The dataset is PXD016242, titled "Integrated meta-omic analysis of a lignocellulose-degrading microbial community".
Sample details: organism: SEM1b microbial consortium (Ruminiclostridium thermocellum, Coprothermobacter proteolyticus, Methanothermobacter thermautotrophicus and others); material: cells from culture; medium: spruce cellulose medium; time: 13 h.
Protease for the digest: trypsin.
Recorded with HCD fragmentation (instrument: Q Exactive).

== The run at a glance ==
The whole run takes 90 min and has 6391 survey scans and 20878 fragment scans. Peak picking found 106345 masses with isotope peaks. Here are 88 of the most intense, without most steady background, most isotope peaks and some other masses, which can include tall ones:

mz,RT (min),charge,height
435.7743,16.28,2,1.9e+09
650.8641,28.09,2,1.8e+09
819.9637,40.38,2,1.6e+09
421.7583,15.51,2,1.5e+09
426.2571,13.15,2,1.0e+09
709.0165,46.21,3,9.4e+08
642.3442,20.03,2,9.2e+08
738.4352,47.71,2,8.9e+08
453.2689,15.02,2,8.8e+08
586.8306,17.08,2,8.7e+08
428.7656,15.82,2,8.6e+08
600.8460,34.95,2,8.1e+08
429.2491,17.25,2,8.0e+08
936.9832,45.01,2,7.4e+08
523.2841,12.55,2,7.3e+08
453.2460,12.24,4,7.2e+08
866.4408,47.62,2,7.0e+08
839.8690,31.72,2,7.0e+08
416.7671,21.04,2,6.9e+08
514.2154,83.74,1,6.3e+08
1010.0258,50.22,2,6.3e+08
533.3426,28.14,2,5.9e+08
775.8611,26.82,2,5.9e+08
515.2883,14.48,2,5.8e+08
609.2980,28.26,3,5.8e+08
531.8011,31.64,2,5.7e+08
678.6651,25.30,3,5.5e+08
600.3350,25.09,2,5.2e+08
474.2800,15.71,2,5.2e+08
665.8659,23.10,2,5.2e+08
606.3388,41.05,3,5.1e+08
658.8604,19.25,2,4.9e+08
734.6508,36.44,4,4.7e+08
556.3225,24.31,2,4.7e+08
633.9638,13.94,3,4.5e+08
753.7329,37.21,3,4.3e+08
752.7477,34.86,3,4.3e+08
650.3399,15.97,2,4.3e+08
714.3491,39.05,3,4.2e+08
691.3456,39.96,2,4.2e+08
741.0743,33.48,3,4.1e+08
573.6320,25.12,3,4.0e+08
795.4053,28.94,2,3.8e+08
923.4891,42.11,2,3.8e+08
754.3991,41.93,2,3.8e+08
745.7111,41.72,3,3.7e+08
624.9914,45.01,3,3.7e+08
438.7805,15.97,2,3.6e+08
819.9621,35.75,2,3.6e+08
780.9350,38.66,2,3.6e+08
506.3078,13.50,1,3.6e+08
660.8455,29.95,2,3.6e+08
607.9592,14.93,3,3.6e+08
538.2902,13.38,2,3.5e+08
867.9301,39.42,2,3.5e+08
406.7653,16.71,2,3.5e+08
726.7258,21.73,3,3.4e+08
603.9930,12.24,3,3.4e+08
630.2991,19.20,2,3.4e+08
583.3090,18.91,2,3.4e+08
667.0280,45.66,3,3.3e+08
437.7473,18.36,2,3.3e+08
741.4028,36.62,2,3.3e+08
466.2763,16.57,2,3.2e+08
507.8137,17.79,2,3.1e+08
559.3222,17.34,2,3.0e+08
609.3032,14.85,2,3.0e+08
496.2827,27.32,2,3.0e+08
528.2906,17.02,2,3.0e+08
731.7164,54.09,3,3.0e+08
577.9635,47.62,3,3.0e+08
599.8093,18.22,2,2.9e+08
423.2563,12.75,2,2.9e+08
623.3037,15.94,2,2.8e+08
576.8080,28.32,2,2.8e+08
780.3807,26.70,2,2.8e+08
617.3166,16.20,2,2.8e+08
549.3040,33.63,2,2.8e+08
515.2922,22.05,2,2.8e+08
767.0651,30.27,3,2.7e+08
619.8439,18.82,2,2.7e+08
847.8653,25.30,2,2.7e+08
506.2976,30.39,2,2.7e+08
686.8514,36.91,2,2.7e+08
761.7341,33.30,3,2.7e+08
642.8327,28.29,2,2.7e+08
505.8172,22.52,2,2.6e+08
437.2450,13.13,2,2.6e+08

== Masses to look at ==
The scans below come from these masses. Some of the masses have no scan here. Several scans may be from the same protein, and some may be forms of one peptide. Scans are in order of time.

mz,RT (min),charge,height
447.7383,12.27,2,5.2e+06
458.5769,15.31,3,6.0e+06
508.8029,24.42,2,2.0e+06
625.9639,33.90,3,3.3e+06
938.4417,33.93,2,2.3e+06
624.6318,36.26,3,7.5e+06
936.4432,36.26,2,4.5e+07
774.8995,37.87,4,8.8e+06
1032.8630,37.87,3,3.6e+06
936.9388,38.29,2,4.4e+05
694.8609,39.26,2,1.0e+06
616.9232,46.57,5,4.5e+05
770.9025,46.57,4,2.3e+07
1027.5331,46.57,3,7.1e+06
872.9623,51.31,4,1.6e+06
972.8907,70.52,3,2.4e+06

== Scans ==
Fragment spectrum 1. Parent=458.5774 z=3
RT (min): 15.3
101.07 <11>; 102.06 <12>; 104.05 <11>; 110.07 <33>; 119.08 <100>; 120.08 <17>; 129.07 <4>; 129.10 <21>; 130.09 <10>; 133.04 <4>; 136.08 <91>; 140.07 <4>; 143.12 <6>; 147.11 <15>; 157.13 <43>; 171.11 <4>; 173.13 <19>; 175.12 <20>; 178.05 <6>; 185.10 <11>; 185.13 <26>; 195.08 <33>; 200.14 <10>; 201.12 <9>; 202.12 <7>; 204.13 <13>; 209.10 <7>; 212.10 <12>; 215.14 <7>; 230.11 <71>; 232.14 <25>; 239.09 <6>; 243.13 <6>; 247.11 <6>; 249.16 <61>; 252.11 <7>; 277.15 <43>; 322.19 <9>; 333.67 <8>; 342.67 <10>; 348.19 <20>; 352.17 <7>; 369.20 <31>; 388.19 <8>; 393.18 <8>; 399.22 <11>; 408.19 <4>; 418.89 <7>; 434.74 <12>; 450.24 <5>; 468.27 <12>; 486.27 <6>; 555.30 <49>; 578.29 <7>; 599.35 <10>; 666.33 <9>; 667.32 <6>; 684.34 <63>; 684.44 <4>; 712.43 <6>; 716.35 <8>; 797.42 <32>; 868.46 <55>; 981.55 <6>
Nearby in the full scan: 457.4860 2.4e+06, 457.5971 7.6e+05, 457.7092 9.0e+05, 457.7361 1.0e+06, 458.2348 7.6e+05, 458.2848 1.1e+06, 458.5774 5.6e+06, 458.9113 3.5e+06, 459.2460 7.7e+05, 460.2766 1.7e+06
Assignments: -
Candidate peptides: unidentified

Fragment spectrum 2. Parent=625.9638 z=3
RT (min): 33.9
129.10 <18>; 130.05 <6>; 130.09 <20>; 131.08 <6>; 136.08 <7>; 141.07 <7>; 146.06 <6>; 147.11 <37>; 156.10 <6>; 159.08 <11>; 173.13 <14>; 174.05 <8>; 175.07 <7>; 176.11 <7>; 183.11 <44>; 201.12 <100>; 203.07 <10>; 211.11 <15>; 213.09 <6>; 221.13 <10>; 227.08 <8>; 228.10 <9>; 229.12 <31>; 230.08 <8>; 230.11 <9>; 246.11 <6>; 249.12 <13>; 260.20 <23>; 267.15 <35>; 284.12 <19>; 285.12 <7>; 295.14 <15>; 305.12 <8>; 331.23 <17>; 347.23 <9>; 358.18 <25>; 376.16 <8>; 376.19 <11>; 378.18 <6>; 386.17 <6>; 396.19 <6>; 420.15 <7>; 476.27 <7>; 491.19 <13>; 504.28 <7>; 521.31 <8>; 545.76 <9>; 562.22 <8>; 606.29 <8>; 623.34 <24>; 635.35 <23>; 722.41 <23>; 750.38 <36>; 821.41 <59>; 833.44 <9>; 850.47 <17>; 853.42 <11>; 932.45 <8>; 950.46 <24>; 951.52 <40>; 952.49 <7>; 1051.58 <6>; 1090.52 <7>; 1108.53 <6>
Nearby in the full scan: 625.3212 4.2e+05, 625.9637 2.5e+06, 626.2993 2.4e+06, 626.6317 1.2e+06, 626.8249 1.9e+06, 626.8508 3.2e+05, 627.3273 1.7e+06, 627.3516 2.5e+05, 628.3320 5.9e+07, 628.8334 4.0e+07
Assignments:
| m/z | ion |
|---|---|
| 147.11 | y(1) +K |
| 260.20 | y(2) +I |
| 331.23 | y(3) +A |
| 521.31 | y(4) +W(+3.99) |
| 635.35 | y(5) +N |
| 750.38 | y(6) +D |
| 821.41 | y(7) +A |
| 950.46 | y(8) +E |
| 1108.53 | y(10) +GT |
| 229.12 | b(2) +EV |
| 376.19 | b(3) +F |
| 129.10 | y(1)-H2O |
| 130.09 | y(1)-NH3 |
| 504.28 | y(4)-NH3 |
| 932.45 | y(8)-H2O |
| 1090.52 | y(10)-H2O |
| 545.76 | y(10)-H2O 2+ |
| 211.11 | b(2)-H2O |
| 358.18 | b(3)-H2O |
| 606.29 | b(5)-H2O |
| 201.12 | a(2) |
| 131.08 | internal TG-CO |
| 141.07 | internal TG-H2O |
| 159.08 | internal TG |
| 221.13 | internal FT-CO |
| 228.10 | internal TGS-H2O |
| 230.08 | internal DN |
| 246.11 | internal TGS |
| 249.12 | internal FT |
| 267.15 | internal FF-CO |
| 295.14 | internal FF |
| 305.12 | internal NW(+3.99) |
| 376.16 | internal NW(+3.99)A |
| 378.18 | internal FFT-H2O |
| 396.19 | internal FFT |
| 420.15 | internal DNW(+3.99) |
| 491.19 | internal ADNW(+3.99) |
Candidate peptides:
#1 EVFFTGSGTEADNW(+3.99)AIK [0.90]
Source protein: Cysteine desulfurase IscS (iscS, A3DDC6, Acetivibrio thermocellus)

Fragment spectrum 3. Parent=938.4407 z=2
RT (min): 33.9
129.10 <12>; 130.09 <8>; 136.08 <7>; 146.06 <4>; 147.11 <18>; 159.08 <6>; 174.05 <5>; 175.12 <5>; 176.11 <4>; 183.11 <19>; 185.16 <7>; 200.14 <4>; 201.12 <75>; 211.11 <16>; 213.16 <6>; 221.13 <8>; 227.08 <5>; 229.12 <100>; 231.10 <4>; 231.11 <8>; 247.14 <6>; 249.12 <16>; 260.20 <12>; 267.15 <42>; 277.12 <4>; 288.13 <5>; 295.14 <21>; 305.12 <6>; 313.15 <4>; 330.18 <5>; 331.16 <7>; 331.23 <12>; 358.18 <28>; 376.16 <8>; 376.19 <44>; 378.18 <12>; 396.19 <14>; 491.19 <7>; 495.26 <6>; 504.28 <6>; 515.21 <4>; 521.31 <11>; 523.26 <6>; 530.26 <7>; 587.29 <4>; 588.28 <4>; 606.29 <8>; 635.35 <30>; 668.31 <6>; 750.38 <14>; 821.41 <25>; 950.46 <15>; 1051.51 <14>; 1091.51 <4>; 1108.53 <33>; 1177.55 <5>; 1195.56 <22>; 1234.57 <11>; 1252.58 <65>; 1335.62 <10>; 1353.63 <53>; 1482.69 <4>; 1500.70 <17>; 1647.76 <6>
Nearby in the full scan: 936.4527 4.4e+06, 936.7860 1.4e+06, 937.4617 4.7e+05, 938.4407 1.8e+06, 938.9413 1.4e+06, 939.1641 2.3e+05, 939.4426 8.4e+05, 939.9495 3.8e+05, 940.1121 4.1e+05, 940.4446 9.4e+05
The same neutral mass as scan 2, at another charge and at about the same time. The peaks in common include scan 2's y(2), y(3), y(4), y(5), y(6), y(7), y(8) and y(10).
Assignments:
| m/z | ion |
|---|---|
| 147.11 | y(1) +K |
| 260.20 | y(2) +I |
| 331.23 | y(3) +A |
| 521.31 | y(4) +W(+3.99) |
| 635.35 | y(5) +N |
| 750.38 | y(6) +D |
| 821.41 | y(7) +A |
| 950.46 | y(8) +E |
| 1051.51 | y(9) +T |
| 1108.53 | y(10) +G |
| 1195.56 | y(11) +S |
| 1252.58 | y(12) +G |
| 1353.63 | y(13) +T |
| 1500.70 | y(14) +F |
| 1647.76 | y(15) +F |
| 229.12 | b(2) +EV |
| 376.19 | b(3) +F |
| 523.26 | b(4) +F |
| 129.10 | y(1)-H2O |
| 130.09 | y(1)-NH3 |
| 504.28 | y(4)-NH3 |
| 1177.55 | y(11)-H2O |
| 1234.57 | y(12)-H2O |
| 1335.62 | y(13)-H2O |
| 668.31 | y(13)-H2O 2+ |
| 1482.69 | y(14)-H2O |
| 211.11 | b(2)-H2O |
| 358.18 | b(3)-H2O |
| 606.29 | b(5)-H2O |
| 201.12 | a(2) |
| 495.26 | a(4) |
| 159.08 | internal TG |
| 221.13 | internal FT-CO |
| 231.10 | internal TE |
| 231.11 | internal FT-H2O |
| 247.14 | internal VF |
| 249.12 | internal FT |
| 267.15 | internal FF-CO |
| 295.14 | internal FF |
| 305.12 | internal NW(+3.99) |
| 376.16 | internal NW(+3.99)A |
| 378.18 | internal FFT-H2O |
| 396.19 | internal FFT |
| 491.19 | internal ADNW(+3.99) |
Candidate peptides:
#1 EVFFTGSGTEADNW(+3.99)AIK [0.90]
Source protein: Cysteine desulfurase IscS (iscS, A3DDC6, Acetivibrio thermocellus)

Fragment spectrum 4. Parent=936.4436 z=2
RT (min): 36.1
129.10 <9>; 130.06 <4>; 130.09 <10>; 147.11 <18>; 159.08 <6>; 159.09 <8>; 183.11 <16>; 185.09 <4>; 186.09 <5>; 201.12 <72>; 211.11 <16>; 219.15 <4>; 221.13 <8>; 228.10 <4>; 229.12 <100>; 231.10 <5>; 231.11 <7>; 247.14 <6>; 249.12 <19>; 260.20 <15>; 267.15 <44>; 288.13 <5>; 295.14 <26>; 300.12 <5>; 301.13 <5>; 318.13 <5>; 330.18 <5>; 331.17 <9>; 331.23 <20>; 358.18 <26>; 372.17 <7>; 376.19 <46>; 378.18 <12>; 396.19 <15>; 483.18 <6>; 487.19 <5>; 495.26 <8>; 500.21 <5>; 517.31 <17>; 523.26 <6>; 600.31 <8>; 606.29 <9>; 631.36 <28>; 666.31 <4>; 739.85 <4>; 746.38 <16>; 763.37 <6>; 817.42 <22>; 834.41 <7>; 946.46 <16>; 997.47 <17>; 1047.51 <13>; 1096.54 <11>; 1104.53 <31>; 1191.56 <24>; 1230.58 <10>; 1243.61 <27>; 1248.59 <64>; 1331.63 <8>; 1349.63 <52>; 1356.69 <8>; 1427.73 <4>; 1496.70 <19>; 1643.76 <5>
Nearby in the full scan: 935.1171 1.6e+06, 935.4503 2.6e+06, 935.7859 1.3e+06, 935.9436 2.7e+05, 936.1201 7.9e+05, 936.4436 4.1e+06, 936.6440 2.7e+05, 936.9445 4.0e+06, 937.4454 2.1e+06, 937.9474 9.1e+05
Against scan 3, the neutral mass is about 3.99 Da lighter. Shared peaks include scan 3's b(2), b(3), b(4), y(1), y(2) and y(3). Shifted by that mass: scan 3's y(4) to 517.31, y(5) to 631.36, y(6) to 746.38, y(7) to 817.42, y(8) to 946.46.
Assignments:
| m/z | ion |
|---|---|
| 147.11 | y(1) +K |
| 260.20 | y(2) +I |
| 331.23 | y(3) +A |
| 517.31 | y(4) +W |
| 631.36 | y(5) +N |
| 746.38 | y(6) +D |
| 817.42 | y(7) +A |
| 946.46 | y(8) +E |
| 1047.51 | y(9) +T |
| 1104.53 | y(10) +G |
| 1191.56 | y(11) +S |
| 1248.59 | y(12) +G |
| 1349.63 | y(13) +T |
| 1496.70 | y(14) +F |
| 1643.76 | y(15) +F |
| 229.12 | b(2) +EV |
| 376.19 | b(3) +F |
| 523.26 | b(4) +F |
| 129.10 | y(1)-H2O |
| 130.09 | y(1)-NH3 |
| 1230.58 | y(12)-H2O |
| 1331.63 | y(13)-H2O |
| 666.31 | y(13)-H2O 2+ |
| 739.85 | y(14)-H2O 2+ |
| 211.11 | b(2)-H2O |
| 358.18 | b(3)-H2O |
| 606.29 | b(5)-H2O |
| 201.12 | a(2) |
| 495.26 | a(4) |
| 159.08 | internal TG |
| 219.15 | internal VF-CO |
| 221.13 | internal FT-CO |
| 231.10 | internal TE |
| 231.11 | internal FT-H2O |
| 247.14 | internal VF |
| 249.12 | internal FT |
| 267.15 | internal FF-CO |
| 295.14 | internal FF |
| 301.13 | internal NW |
| 372.17 | internal NWA |
| 378.18 | internal FFT-H2O |
| 396.19 | internal FFT |
| 487.19 | internal ADNW |
| 159.09 | Imm-W |
Candidate peptides:
#1 EVFFTGSGTEADNWAIK [0.99]
Source protein: Cysteine desulfurase IscS (iscS, A3DDC6, Acetivibrio thermocellus)

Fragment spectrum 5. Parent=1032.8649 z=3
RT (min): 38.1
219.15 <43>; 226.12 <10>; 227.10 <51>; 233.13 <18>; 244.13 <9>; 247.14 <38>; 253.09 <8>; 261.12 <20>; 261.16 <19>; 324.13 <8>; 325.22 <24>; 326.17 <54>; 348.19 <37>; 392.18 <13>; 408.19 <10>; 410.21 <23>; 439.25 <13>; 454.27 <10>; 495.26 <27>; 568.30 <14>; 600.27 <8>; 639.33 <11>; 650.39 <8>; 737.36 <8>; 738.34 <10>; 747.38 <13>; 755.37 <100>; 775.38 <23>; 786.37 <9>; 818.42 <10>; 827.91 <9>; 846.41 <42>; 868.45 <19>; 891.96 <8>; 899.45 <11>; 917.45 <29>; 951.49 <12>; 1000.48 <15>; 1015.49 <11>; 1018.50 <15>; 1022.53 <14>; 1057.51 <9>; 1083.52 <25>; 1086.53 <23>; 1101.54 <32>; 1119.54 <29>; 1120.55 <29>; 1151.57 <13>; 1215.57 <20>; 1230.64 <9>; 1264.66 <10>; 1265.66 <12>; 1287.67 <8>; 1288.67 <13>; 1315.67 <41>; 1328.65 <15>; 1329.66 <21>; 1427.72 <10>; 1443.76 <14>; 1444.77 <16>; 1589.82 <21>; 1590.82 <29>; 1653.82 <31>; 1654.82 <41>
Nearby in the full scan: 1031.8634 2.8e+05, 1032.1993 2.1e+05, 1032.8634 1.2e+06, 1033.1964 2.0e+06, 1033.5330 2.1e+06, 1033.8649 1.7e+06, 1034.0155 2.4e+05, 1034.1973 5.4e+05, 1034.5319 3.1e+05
Assignments:
| m/z | ion |
|---|---|
| 261.16 | y(2) +NK |
| 348.19 | y(3) +S |
| 495.26 | y(4) +F |
| 755.37 | y(6) +PY |
| 868.45 | y(7) +L |
| 1015.49 | y(8) +M(+15.99) |
| 1086.53 | y(9) +A |
| 1215.57 | y(10) +E |
| 1328.65 | y(11) +L |
| 1427.72 | y(12) +V |
| 1653.82 | y(14) +PE |
| 247.14 | b(2) +FV |
| 410.21 | b(3) +Y |
| 775.38 | b(6) +LDH |
| 846.41 | b(7) +A |
| 917.45 | b(8) +A |
| 1018.50 | b(9) +T |
| 1119.54 | b(10) +T |
| 1315.67 | b(12) +PV |
| 1443.76 | b(13) +K |
| 244.13 | y(2)-NH3 |
| 737.36 | y(6)-H2O |
| 738.34 | y(6)-NH3 |
| 951.49 | y(8)-CH4SO |
| 1022.53 | y(9)-CH4SO |
| 1151.57 | y(10)-CH4SO |
| 1264.66 | y(11)-CH4SO |
| 1589.82 | y(14)-CH4SO |
| 1000.48 | b(9)-H2O |
| 1101.54 | b(10)-H2O |
| 219.15 | a(2) |
| 747.38 | a(6) |
| 818.42 | a(7) |
| 1287.67 | a(12) |
| 227.10 | internal PE |
| 233.13 | internal PY-CO |
| 253.09 | internal DH |
| 261.12 | internal PY |
| 324.13 | internal DHA |
| 325.22 | internal PVK |
| 326.17 | internal PEV |
| 392.18 | internal YLD |
| 408.19 | internal PYF |
| 439.25 | internal PEVL |
| 454.27 | internal VKPE |
| 568.30 | internal PEVLE |
| 639.33 | internal PEVLEA |
| 650.39 | internal PVKPEV |
| 1120.55 | b(10) isotope |
| 1265.66 | y(11)-CH4SO isotope |
| 1329.66 | y(11) isotope |
| 1444.77 | b(13) isotope |
| 1590.82 | y(14)-CH4SO isotope |
| 1654.82 | y(14) isotope |
Candidate peptides:
#1 FVYLDHAATTPVKPEVLEAM(+15.99)LPYFSNK [0.99]
Source protein: Cysteine desulfurase IscS (iscS, A3DDC6, Acetivibrio thermocellus)

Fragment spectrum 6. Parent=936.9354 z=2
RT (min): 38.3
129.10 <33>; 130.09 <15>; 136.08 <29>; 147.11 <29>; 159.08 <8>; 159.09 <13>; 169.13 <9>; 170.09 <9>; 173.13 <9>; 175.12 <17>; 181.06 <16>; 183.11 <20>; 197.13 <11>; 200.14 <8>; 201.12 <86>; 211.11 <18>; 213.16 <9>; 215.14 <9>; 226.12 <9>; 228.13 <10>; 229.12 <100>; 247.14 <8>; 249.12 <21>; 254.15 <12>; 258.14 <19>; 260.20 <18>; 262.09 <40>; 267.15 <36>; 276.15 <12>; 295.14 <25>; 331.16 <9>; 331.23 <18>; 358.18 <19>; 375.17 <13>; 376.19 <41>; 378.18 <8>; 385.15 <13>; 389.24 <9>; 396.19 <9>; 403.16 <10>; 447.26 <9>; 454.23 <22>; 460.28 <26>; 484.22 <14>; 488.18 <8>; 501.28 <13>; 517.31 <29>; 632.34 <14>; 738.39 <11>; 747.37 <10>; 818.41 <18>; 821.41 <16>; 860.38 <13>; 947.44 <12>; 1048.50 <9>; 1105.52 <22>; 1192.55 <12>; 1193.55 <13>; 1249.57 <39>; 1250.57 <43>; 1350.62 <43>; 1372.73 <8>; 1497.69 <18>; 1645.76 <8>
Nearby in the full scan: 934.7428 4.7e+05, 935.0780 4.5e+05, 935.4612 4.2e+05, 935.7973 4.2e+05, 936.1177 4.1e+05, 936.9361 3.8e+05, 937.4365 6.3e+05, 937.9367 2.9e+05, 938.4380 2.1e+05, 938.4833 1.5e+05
Relative to scan 4, this peptide measures about 0.98 Da heavier. Shared peaks include scan 4's b(2), b(3), y(1), y(2), y(3) and y(4). Shifted by that mass: scan 4's y(5) to 632.34, y(6) to 747.37, y(7) to 818.41, y(8) to 947.44, y(9) to 1048.50.
Assignments:
| m/z | ion |
|---|---|
| 147.11 | y(1) +K |
| 260.20 | y(2) +I |
| 331.23 | y(3) +A |
| 517.31 | y(4) +W |
| 632.34 | y(5) +N(+0.98) |
| 747.37 | y(6) +D |
| 818.41 | y(7) +A |
| 947.44 | y(8) +E |
| 1048.50 | y(9) +T |
| 1105.52 | y(10) +G |
| 1192.55 | y(11) +S |
| 1249.57 | y(12) +G |
| 1350.62 | y(13) +T |
| 1497.69 | y(14) +F |
| 229.12 | b(2) +EV |
| 376.19 | b(3) +F |
| 129.10 | y(1)-H2O |
| 130.09 | y(1)-NH3 |
| 211.11 | b(2)-H2O |
| 358.18 | b(3)-H2O |
| 201.12 | a(2) |
| 159.08 | internal TG |
| 247.14 | internal VF |
| 249.12 | internal FT |
| 267.15 | internal FF-CO |
| 295.14 | internal FF |
| 378.18 | internal FFT-H2O |
| 396.19 | internal FFT |
| 488.18 | internal ADN(+0.98)W |
| 159.09 | Imm-W |
| 1193.55 | y(11) isotope |
| 1250.57 | y(12) isotope |
Candidate peptides:
#1 EVFFTGSGTEADN(+0.98)WAIK [0.99]
Source protein: Cysteine desulfurase IscS (iscS, A3DDC6, Acetivibrio thermocellus)

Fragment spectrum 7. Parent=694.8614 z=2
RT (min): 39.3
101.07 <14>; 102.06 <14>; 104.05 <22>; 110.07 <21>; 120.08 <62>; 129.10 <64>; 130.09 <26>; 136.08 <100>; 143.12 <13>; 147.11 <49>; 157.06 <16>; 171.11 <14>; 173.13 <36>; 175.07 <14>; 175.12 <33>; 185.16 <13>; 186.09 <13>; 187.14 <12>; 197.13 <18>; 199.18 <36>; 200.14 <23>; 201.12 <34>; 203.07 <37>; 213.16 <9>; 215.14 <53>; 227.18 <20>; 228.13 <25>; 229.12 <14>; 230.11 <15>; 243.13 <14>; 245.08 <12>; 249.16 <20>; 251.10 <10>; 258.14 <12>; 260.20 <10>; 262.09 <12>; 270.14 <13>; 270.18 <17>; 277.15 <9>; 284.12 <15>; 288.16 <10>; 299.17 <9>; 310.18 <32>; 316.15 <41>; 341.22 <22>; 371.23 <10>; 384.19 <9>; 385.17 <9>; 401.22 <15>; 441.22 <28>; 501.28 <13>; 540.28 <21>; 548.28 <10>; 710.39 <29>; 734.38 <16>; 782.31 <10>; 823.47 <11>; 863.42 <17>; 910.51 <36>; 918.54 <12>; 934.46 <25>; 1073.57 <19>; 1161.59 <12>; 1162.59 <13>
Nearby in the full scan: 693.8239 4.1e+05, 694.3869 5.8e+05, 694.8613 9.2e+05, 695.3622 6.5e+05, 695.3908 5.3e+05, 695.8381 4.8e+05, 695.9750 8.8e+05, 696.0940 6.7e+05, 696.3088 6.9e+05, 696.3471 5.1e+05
Assignments:
| m/z | ion |
|---|---|
| 147.11 | y(1) +K |
| 310.18 | y(2) +Y |
| 441.22 | y(3) +M |
| 540.28 | y(4) +V |
| 710.39 | y(6) +GI |
| 823.47 | y(7) +L |
| 910.51 | y(8) +S |
| 1073.57 | y(9) +Y |
| 203.07 | b(2) +SD |
| 316.15 | b(3) +L |
| 129.10 | y(1)-H2O |
| 130.09 | y(1)-NH3 |
| 175.07 | a(2) |
| 288.16 | a(3) |
| 258.14 | internal SLG |
| 270.18 | internal GIV |
| 371.23 | internal SLGI |
| 104.05 | Imm-M |
| 136.08 | Imm-Y |
Candidate peptides:
#1 SDLYSLGIVMYK [0.99]
Source protein: Serine/threonine protein kinase (Cthe_0634, A3DD40, Acetivibrio thermocellus)

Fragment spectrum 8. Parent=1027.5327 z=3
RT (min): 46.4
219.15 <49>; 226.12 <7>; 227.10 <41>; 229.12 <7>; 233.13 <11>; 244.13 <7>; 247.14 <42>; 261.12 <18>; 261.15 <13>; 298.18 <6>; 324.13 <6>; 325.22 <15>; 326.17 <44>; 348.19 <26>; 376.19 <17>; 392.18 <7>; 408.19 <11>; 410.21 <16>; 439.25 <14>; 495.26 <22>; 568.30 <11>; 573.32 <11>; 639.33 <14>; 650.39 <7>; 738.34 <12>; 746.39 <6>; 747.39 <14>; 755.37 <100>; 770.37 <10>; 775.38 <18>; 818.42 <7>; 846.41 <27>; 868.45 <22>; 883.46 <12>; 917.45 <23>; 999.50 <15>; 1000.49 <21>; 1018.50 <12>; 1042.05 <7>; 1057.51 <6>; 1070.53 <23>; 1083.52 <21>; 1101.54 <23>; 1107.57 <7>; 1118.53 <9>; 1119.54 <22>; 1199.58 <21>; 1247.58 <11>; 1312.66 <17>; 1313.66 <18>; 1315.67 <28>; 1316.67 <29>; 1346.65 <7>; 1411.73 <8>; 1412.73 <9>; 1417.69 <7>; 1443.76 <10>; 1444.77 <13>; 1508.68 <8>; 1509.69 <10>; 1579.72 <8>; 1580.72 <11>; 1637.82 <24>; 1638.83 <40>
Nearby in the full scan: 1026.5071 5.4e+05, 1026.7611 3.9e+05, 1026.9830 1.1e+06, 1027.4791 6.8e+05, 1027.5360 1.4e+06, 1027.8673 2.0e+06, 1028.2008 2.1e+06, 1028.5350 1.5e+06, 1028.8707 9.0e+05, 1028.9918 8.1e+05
Relative to scan 5, this peptide measures about 16.00 Da lighter. Shared peaks include that scan's b(10), b(12), b(13), y(2), y(3), y(4), y(6) and y(7). Shifted by that mass: scan 5's y(8) to 999.50, y(9) to 1070.53, y(10) to 1199.58, y(11) to 1312.66, y(12) to 1411.73.
Assignments:
| m/z | ion |
|---|---|
| 261.15 | y(2) +NK |
| 348.19 | y(3) +S |
| 495.26 | y(4) +F |
| 755.37 | y(6) +PY |
| 868.45 | y(7) +L |
| 999.50 | y(8) +M |
| 1070.53 | y(9) +A |
| 1199.58 | y(10) +E |
| 1312.66 | y(11) +L |
| 1411.73 | y(12) +V |
| 1637.82 | y(14) +PE |
| 883.46 | y(15) 2+ +K |
| 247.14 | b(2) +FV |
| 410.21 | b(3) +Y |
| 775.38 | b(6) +LDH |
| 846.41 | b(7) +A |
| 917.45 | b(8) +A |
| 1018.50 | b(9) +T |
| 1119.54 | b(10) +T |
| 1315.67 | b(12) +PV |
| 1443.76 | b(13) +K |
| 244.13 | y(2)-NH3 |
| 738.34 | y(6)-NH3 |
| 1000.49 | b(9)-H2O |
| 1101.54 | b(10)-H2O |
| 219.15 | a(2) |
| 818.42 | a(7) |
| 227.10 | internal PE |
| 229.12 | internal LD |
| 233.13 | internal PY-CO |
| 261.12 | internal PY |
| 298.18 | internal TPV |
| 324.13 | internal DHA |
| 325.22 | internal PVK |
| 326.17 | internal PEV |
| 392.18 | internal YLD |
| 408.19 | internal PYF |
| 439.25 | internal PEVL |
| 568.30 | internal PEVLE |
| 639.33 | internal PEVLEA |
| 650.39 | internal PVKPEV |
| 1313.66 | y(11) isotope |
| 1316.67 | b(12) isotope |
| 1412.73 | y(12) isotope |
| 1444.77 | b(13) isotope |
| 1638.83 | y(14) isotope |
Candidate peptides:
#1 FVYLDHAATTPVKPEVLEAMLPYFSNK [0.99]
Source protein: Cysteine desulfurase IscS (iscS, A3DDC6, Acetivibrio thermocellus)

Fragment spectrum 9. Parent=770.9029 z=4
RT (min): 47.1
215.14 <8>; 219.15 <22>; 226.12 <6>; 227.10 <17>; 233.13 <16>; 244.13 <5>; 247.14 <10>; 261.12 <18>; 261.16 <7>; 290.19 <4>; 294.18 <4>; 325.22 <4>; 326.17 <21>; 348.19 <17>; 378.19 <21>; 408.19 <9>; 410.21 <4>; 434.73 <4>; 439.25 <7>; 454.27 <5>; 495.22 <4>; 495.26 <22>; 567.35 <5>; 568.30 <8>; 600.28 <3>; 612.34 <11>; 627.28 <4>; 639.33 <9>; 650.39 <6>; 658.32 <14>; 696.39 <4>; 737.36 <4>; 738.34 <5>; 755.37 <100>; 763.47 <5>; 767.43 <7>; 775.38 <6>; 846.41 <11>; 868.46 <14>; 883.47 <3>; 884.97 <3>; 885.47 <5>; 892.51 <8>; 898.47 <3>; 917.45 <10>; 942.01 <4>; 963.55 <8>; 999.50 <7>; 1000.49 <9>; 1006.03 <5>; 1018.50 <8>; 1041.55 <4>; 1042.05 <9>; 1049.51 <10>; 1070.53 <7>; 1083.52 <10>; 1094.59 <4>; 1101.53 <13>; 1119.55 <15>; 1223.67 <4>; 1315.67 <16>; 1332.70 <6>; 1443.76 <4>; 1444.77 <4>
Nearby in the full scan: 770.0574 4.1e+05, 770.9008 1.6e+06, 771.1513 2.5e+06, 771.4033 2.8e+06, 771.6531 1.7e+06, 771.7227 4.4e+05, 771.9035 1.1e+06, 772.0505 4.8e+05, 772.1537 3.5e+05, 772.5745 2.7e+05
Same neutral mass as scan 8, in a different charge state. Shared peaks include scan 8's y(2), y(3), y(4), y(6), y(7), y(8), y(9) and y(15) 2+.
Assignments:
| m/z | ion |
|---|---|
| 261.16 | y(2) +NK |
| 348.19 | y(3) +S |
| 495.26 | y(4) +F |
| 658.32 | y(5) +Y |
| 755.37 | y(6) +P |
| 378.19 | y(6) 2+ |
| 868.46 | y(7) +L |
| 434.73 | y(7) 2+ |
| 999.50 | y(8) +M |
| 1070.53 | y(9) +A |
| 883.47 | y(15) 2+ |
| 247.14 | b(2) +FV |
| 410.21 | b(3) +Y |
| 775.38 | b(6) +LDH |
| 846.41 | b(7) +A |
| 917.45 | b(8) +A |
| 1018.50 | b(9) +T |
| 1119.55 | b(10) +T |
| 1315.67 | b(12) +PV |
| 1443.76 | b(13) +K |
| 884.97 | b(16) 2+ +PEV |
| 1006.03 | b(18) 2+ +LE |
| 1041.55 | b(19) 2+ +A |
| 244.13 | y(2)-NH3 |
| 737.36 | y(6)-H2O |
| 738.34 | y(6)-NH3 |
| 1000.49 | b(9)-H2O |
| 1101.53 | b(10)-H2O |
| 219.15 | a(2) |
| 227.10 | internal PE |
| 233.13 | internal PY-CO |
| 261.12 | internal PY |
| 325.22 | internal PVK |
| 326.17 | internal PEV |
| 408.19 | internal PYF |
| 439.25 | internal PEVL |
| 454.27 | internal VKPE |
| 495.22 | internal PYFS |
| 568.30 | internal PEVLE |
| 639.33 | internal PEVLEA |
| 650.39 | internal PVKPEV |
| 885.47 | b(16) 2+ isotope |
| 1042.05 | b(19) 2+ isotope |
| 1444.77 | b(13) isotope |
Candidate peptides:
#1 FVYLDHAATTPVKPEVLEAMLPYFSNK [0.99]
Source protein: Cysteine desulfurase IscS (iscS, A3DDC6, Acetivibrio thermocellus)

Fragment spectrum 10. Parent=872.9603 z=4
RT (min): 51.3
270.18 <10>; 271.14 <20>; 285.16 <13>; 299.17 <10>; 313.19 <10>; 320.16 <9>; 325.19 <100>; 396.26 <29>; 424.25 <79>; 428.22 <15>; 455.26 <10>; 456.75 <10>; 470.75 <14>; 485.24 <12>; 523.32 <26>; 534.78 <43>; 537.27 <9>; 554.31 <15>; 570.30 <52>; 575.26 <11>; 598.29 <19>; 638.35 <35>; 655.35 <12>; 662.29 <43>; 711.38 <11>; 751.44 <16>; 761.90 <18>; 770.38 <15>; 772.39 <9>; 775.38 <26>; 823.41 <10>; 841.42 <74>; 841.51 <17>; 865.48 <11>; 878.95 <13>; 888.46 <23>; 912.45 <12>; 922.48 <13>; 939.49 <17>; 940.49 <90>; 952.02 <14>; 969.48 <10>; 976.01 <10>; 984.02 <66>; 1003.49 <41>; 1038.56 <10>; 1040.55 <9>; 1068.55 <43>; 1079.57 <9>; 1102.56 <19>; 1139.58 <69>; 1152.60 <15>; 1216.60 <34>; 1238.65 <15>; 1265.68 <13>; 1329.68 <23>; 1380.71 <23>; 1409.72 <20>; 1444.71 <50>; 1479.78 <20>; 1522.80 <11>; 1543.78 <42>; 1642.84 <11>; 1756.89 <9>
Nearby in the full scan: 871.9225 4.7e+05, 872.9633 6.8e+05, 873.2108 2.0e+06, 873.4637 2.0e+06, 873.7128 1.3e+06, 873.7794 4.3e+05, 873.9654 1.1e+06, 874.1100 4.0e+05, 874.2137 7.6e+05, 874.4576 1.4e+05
Assignments:
| m/z | ion |
|---|---|
| 428.22 | y(4) |
| 575.26 | y(5) +M(+15.99) |
| 662.29 | y(6) +S |
| 775.38 | y(7) +L |
| 888.46 | y(8) +L |
| 1003.49 | y(9) +D |
| 1102.56 | y(10) +V |
| 1216.60 | y(11) +N |
| 1329.68 | y(12) +L |
| 1444.71 | y(13) +D |
| 1543.78 | y(14) +V |
| 772.39 | y(14) 2+ |
| 1642.84 | y(15) +V |
| 1756.89 | y(16) +N |
| 878.95 | y(16) 2+ |
| 984.02 | y(18) 2+ +PI |
| 1040.55 | y(19) 2+ +I |
| 270.18 | b(3) +GVI |
| 554.31 | b(5) +FH |
| 655.35 | b(6) +T |
| 770.38 | b(7) +D |
| 841.42 | b(8) +A |
| 940.49 | b(9) +V |
| 470.75 | b(9) 2+ |
| 1068.55 | b(10) +Q |
| 534.78 | b(10) 2+ |
| 1139.58 | b(11) +A |
| 570.30 | b(11) 2+ |
| 1238.65 | b(12) +V |
| 1409.72 | b(14) +GN |
| 1522.80 | b(15) +I |
| 761.90 | b(15) 2+ |
| 598.29 | y(6)-CH4SO |
| 711.38 | y(7)-CH4SO |
| 939.49 | y(9)-CH4SO |
| 1038.56 | y(10)-CH4SO |
| 1152.60 | y(11)-CH4SO |
| 1265.68 | y(12)-CH4SO |
| 1380.71 | y(13)-CH4SO |
| 1479.78 | y(14)-CH4SO |
| 952.02 | y(18)-CH4SO 2+ |
| 823.41 | b(8)-H2O |
| 922.48 | b(9)-H2O |
| 271.14 | internal VGN |
| 285.16 | internal GNI |
| 299.17 | internal AVQ |
| 313.19 | internal NVV |
| 325.19 | internal NIP |
| 424.25 | internal PINV |
| 523.32 | internal PINVV |
| 638.35 | internal PINVVD |
Candidate peptides:
#1 GVIFHTDAVQAVGNIPINVVDLNVDLLSM(+15.99)SGHK [0.99]
Source protein: Cysteine desulfurase IscS (iscS, A3DDC6, Acetivibrio thermocellus)

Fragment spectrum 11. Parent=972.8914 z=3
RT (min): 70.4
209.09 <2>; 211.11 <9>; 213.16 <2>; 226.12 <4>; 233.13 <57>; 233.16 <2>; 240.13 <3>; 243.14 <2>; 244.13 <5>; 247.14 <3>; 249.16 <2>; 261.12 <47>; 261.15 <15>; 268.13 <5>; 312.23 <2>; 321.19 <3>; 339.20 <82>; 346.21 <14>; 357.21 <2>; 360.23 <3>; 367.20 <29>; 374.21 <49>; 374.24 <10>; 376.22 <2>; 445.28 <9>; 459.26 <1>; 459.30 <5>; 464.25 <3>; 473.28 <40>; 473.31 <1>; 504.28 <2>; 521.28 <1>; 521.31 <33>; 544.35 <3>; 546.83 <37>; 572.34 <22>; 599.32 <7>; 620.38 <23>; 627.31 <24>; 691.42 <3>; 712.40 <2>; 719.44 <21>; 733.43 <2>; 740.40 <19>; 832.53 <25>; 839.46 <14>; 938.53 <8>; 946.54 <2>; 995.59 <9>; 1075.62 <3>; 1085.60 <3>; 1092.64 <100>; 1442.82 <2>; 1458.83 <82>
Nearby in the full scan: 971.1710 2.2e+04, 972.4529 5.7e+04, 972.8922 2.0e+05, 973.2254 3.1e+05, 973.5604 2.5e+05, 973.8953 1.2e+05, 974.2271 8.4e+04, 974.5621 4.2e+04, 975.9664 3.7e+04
Assignments: -
Candidate peptides: unidentified

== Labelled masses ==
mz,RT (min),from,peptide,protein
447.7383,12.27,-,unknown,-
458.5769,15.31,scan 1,unknown,-
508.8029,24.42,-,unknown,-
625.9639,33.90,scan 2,EVFFTGSGTEADNW(+3.99)AIK,iscS
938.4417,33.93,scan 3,EVFFTGSGTEADNW(+3.99)AIK,iscS
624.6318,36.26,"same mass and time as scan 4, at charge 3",EVFFTGSGTEADNWAIK,iscS
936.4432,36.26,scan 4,EVFFTGSGTEADNWAIK,iscS
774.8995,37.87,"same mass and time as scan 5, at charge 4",FVYLDHAATTPVKPEVLEAM(+15.99)LPYFSNK,iscS
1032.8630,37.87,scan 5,FVYLDHAATTPVKPEVLEAM(+15.99)LPYFSNK,iscS
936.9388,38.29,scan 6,EVFFTGSGTEADN(+0.98)WAIK,iscS
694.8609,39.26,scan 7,SDLYSLGIVMYK,Serine/threonine protein kinase (A3DD40)
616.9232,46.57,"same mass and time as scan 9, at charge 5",FVYLDHAATTPVKPEVLEAMLPYFSNK,iscS
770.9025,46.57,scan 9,FVYLDHAATTPVKPEVLEAMLPYFSNK,iscS
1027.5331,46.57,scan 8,FVYLDHAATTPVKPEVLEAMLPYFSNK,iscS
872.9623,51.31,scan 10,GVIFHTDAVQAVGNIPINVVDLNVDLLSM(+15.99)SGHK,iscS
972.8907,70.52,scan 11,unknown,-

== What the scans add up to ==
- Scans 2, 3, 4, 5, 6, 8, 9 and 10: 3 peptides of Cysteine desulfurase IscS (iscS, A3DDC6, Acetivibrio thermocellus). These scans cover residues 6-32, 67-83 and 173-205 of its 394 residues.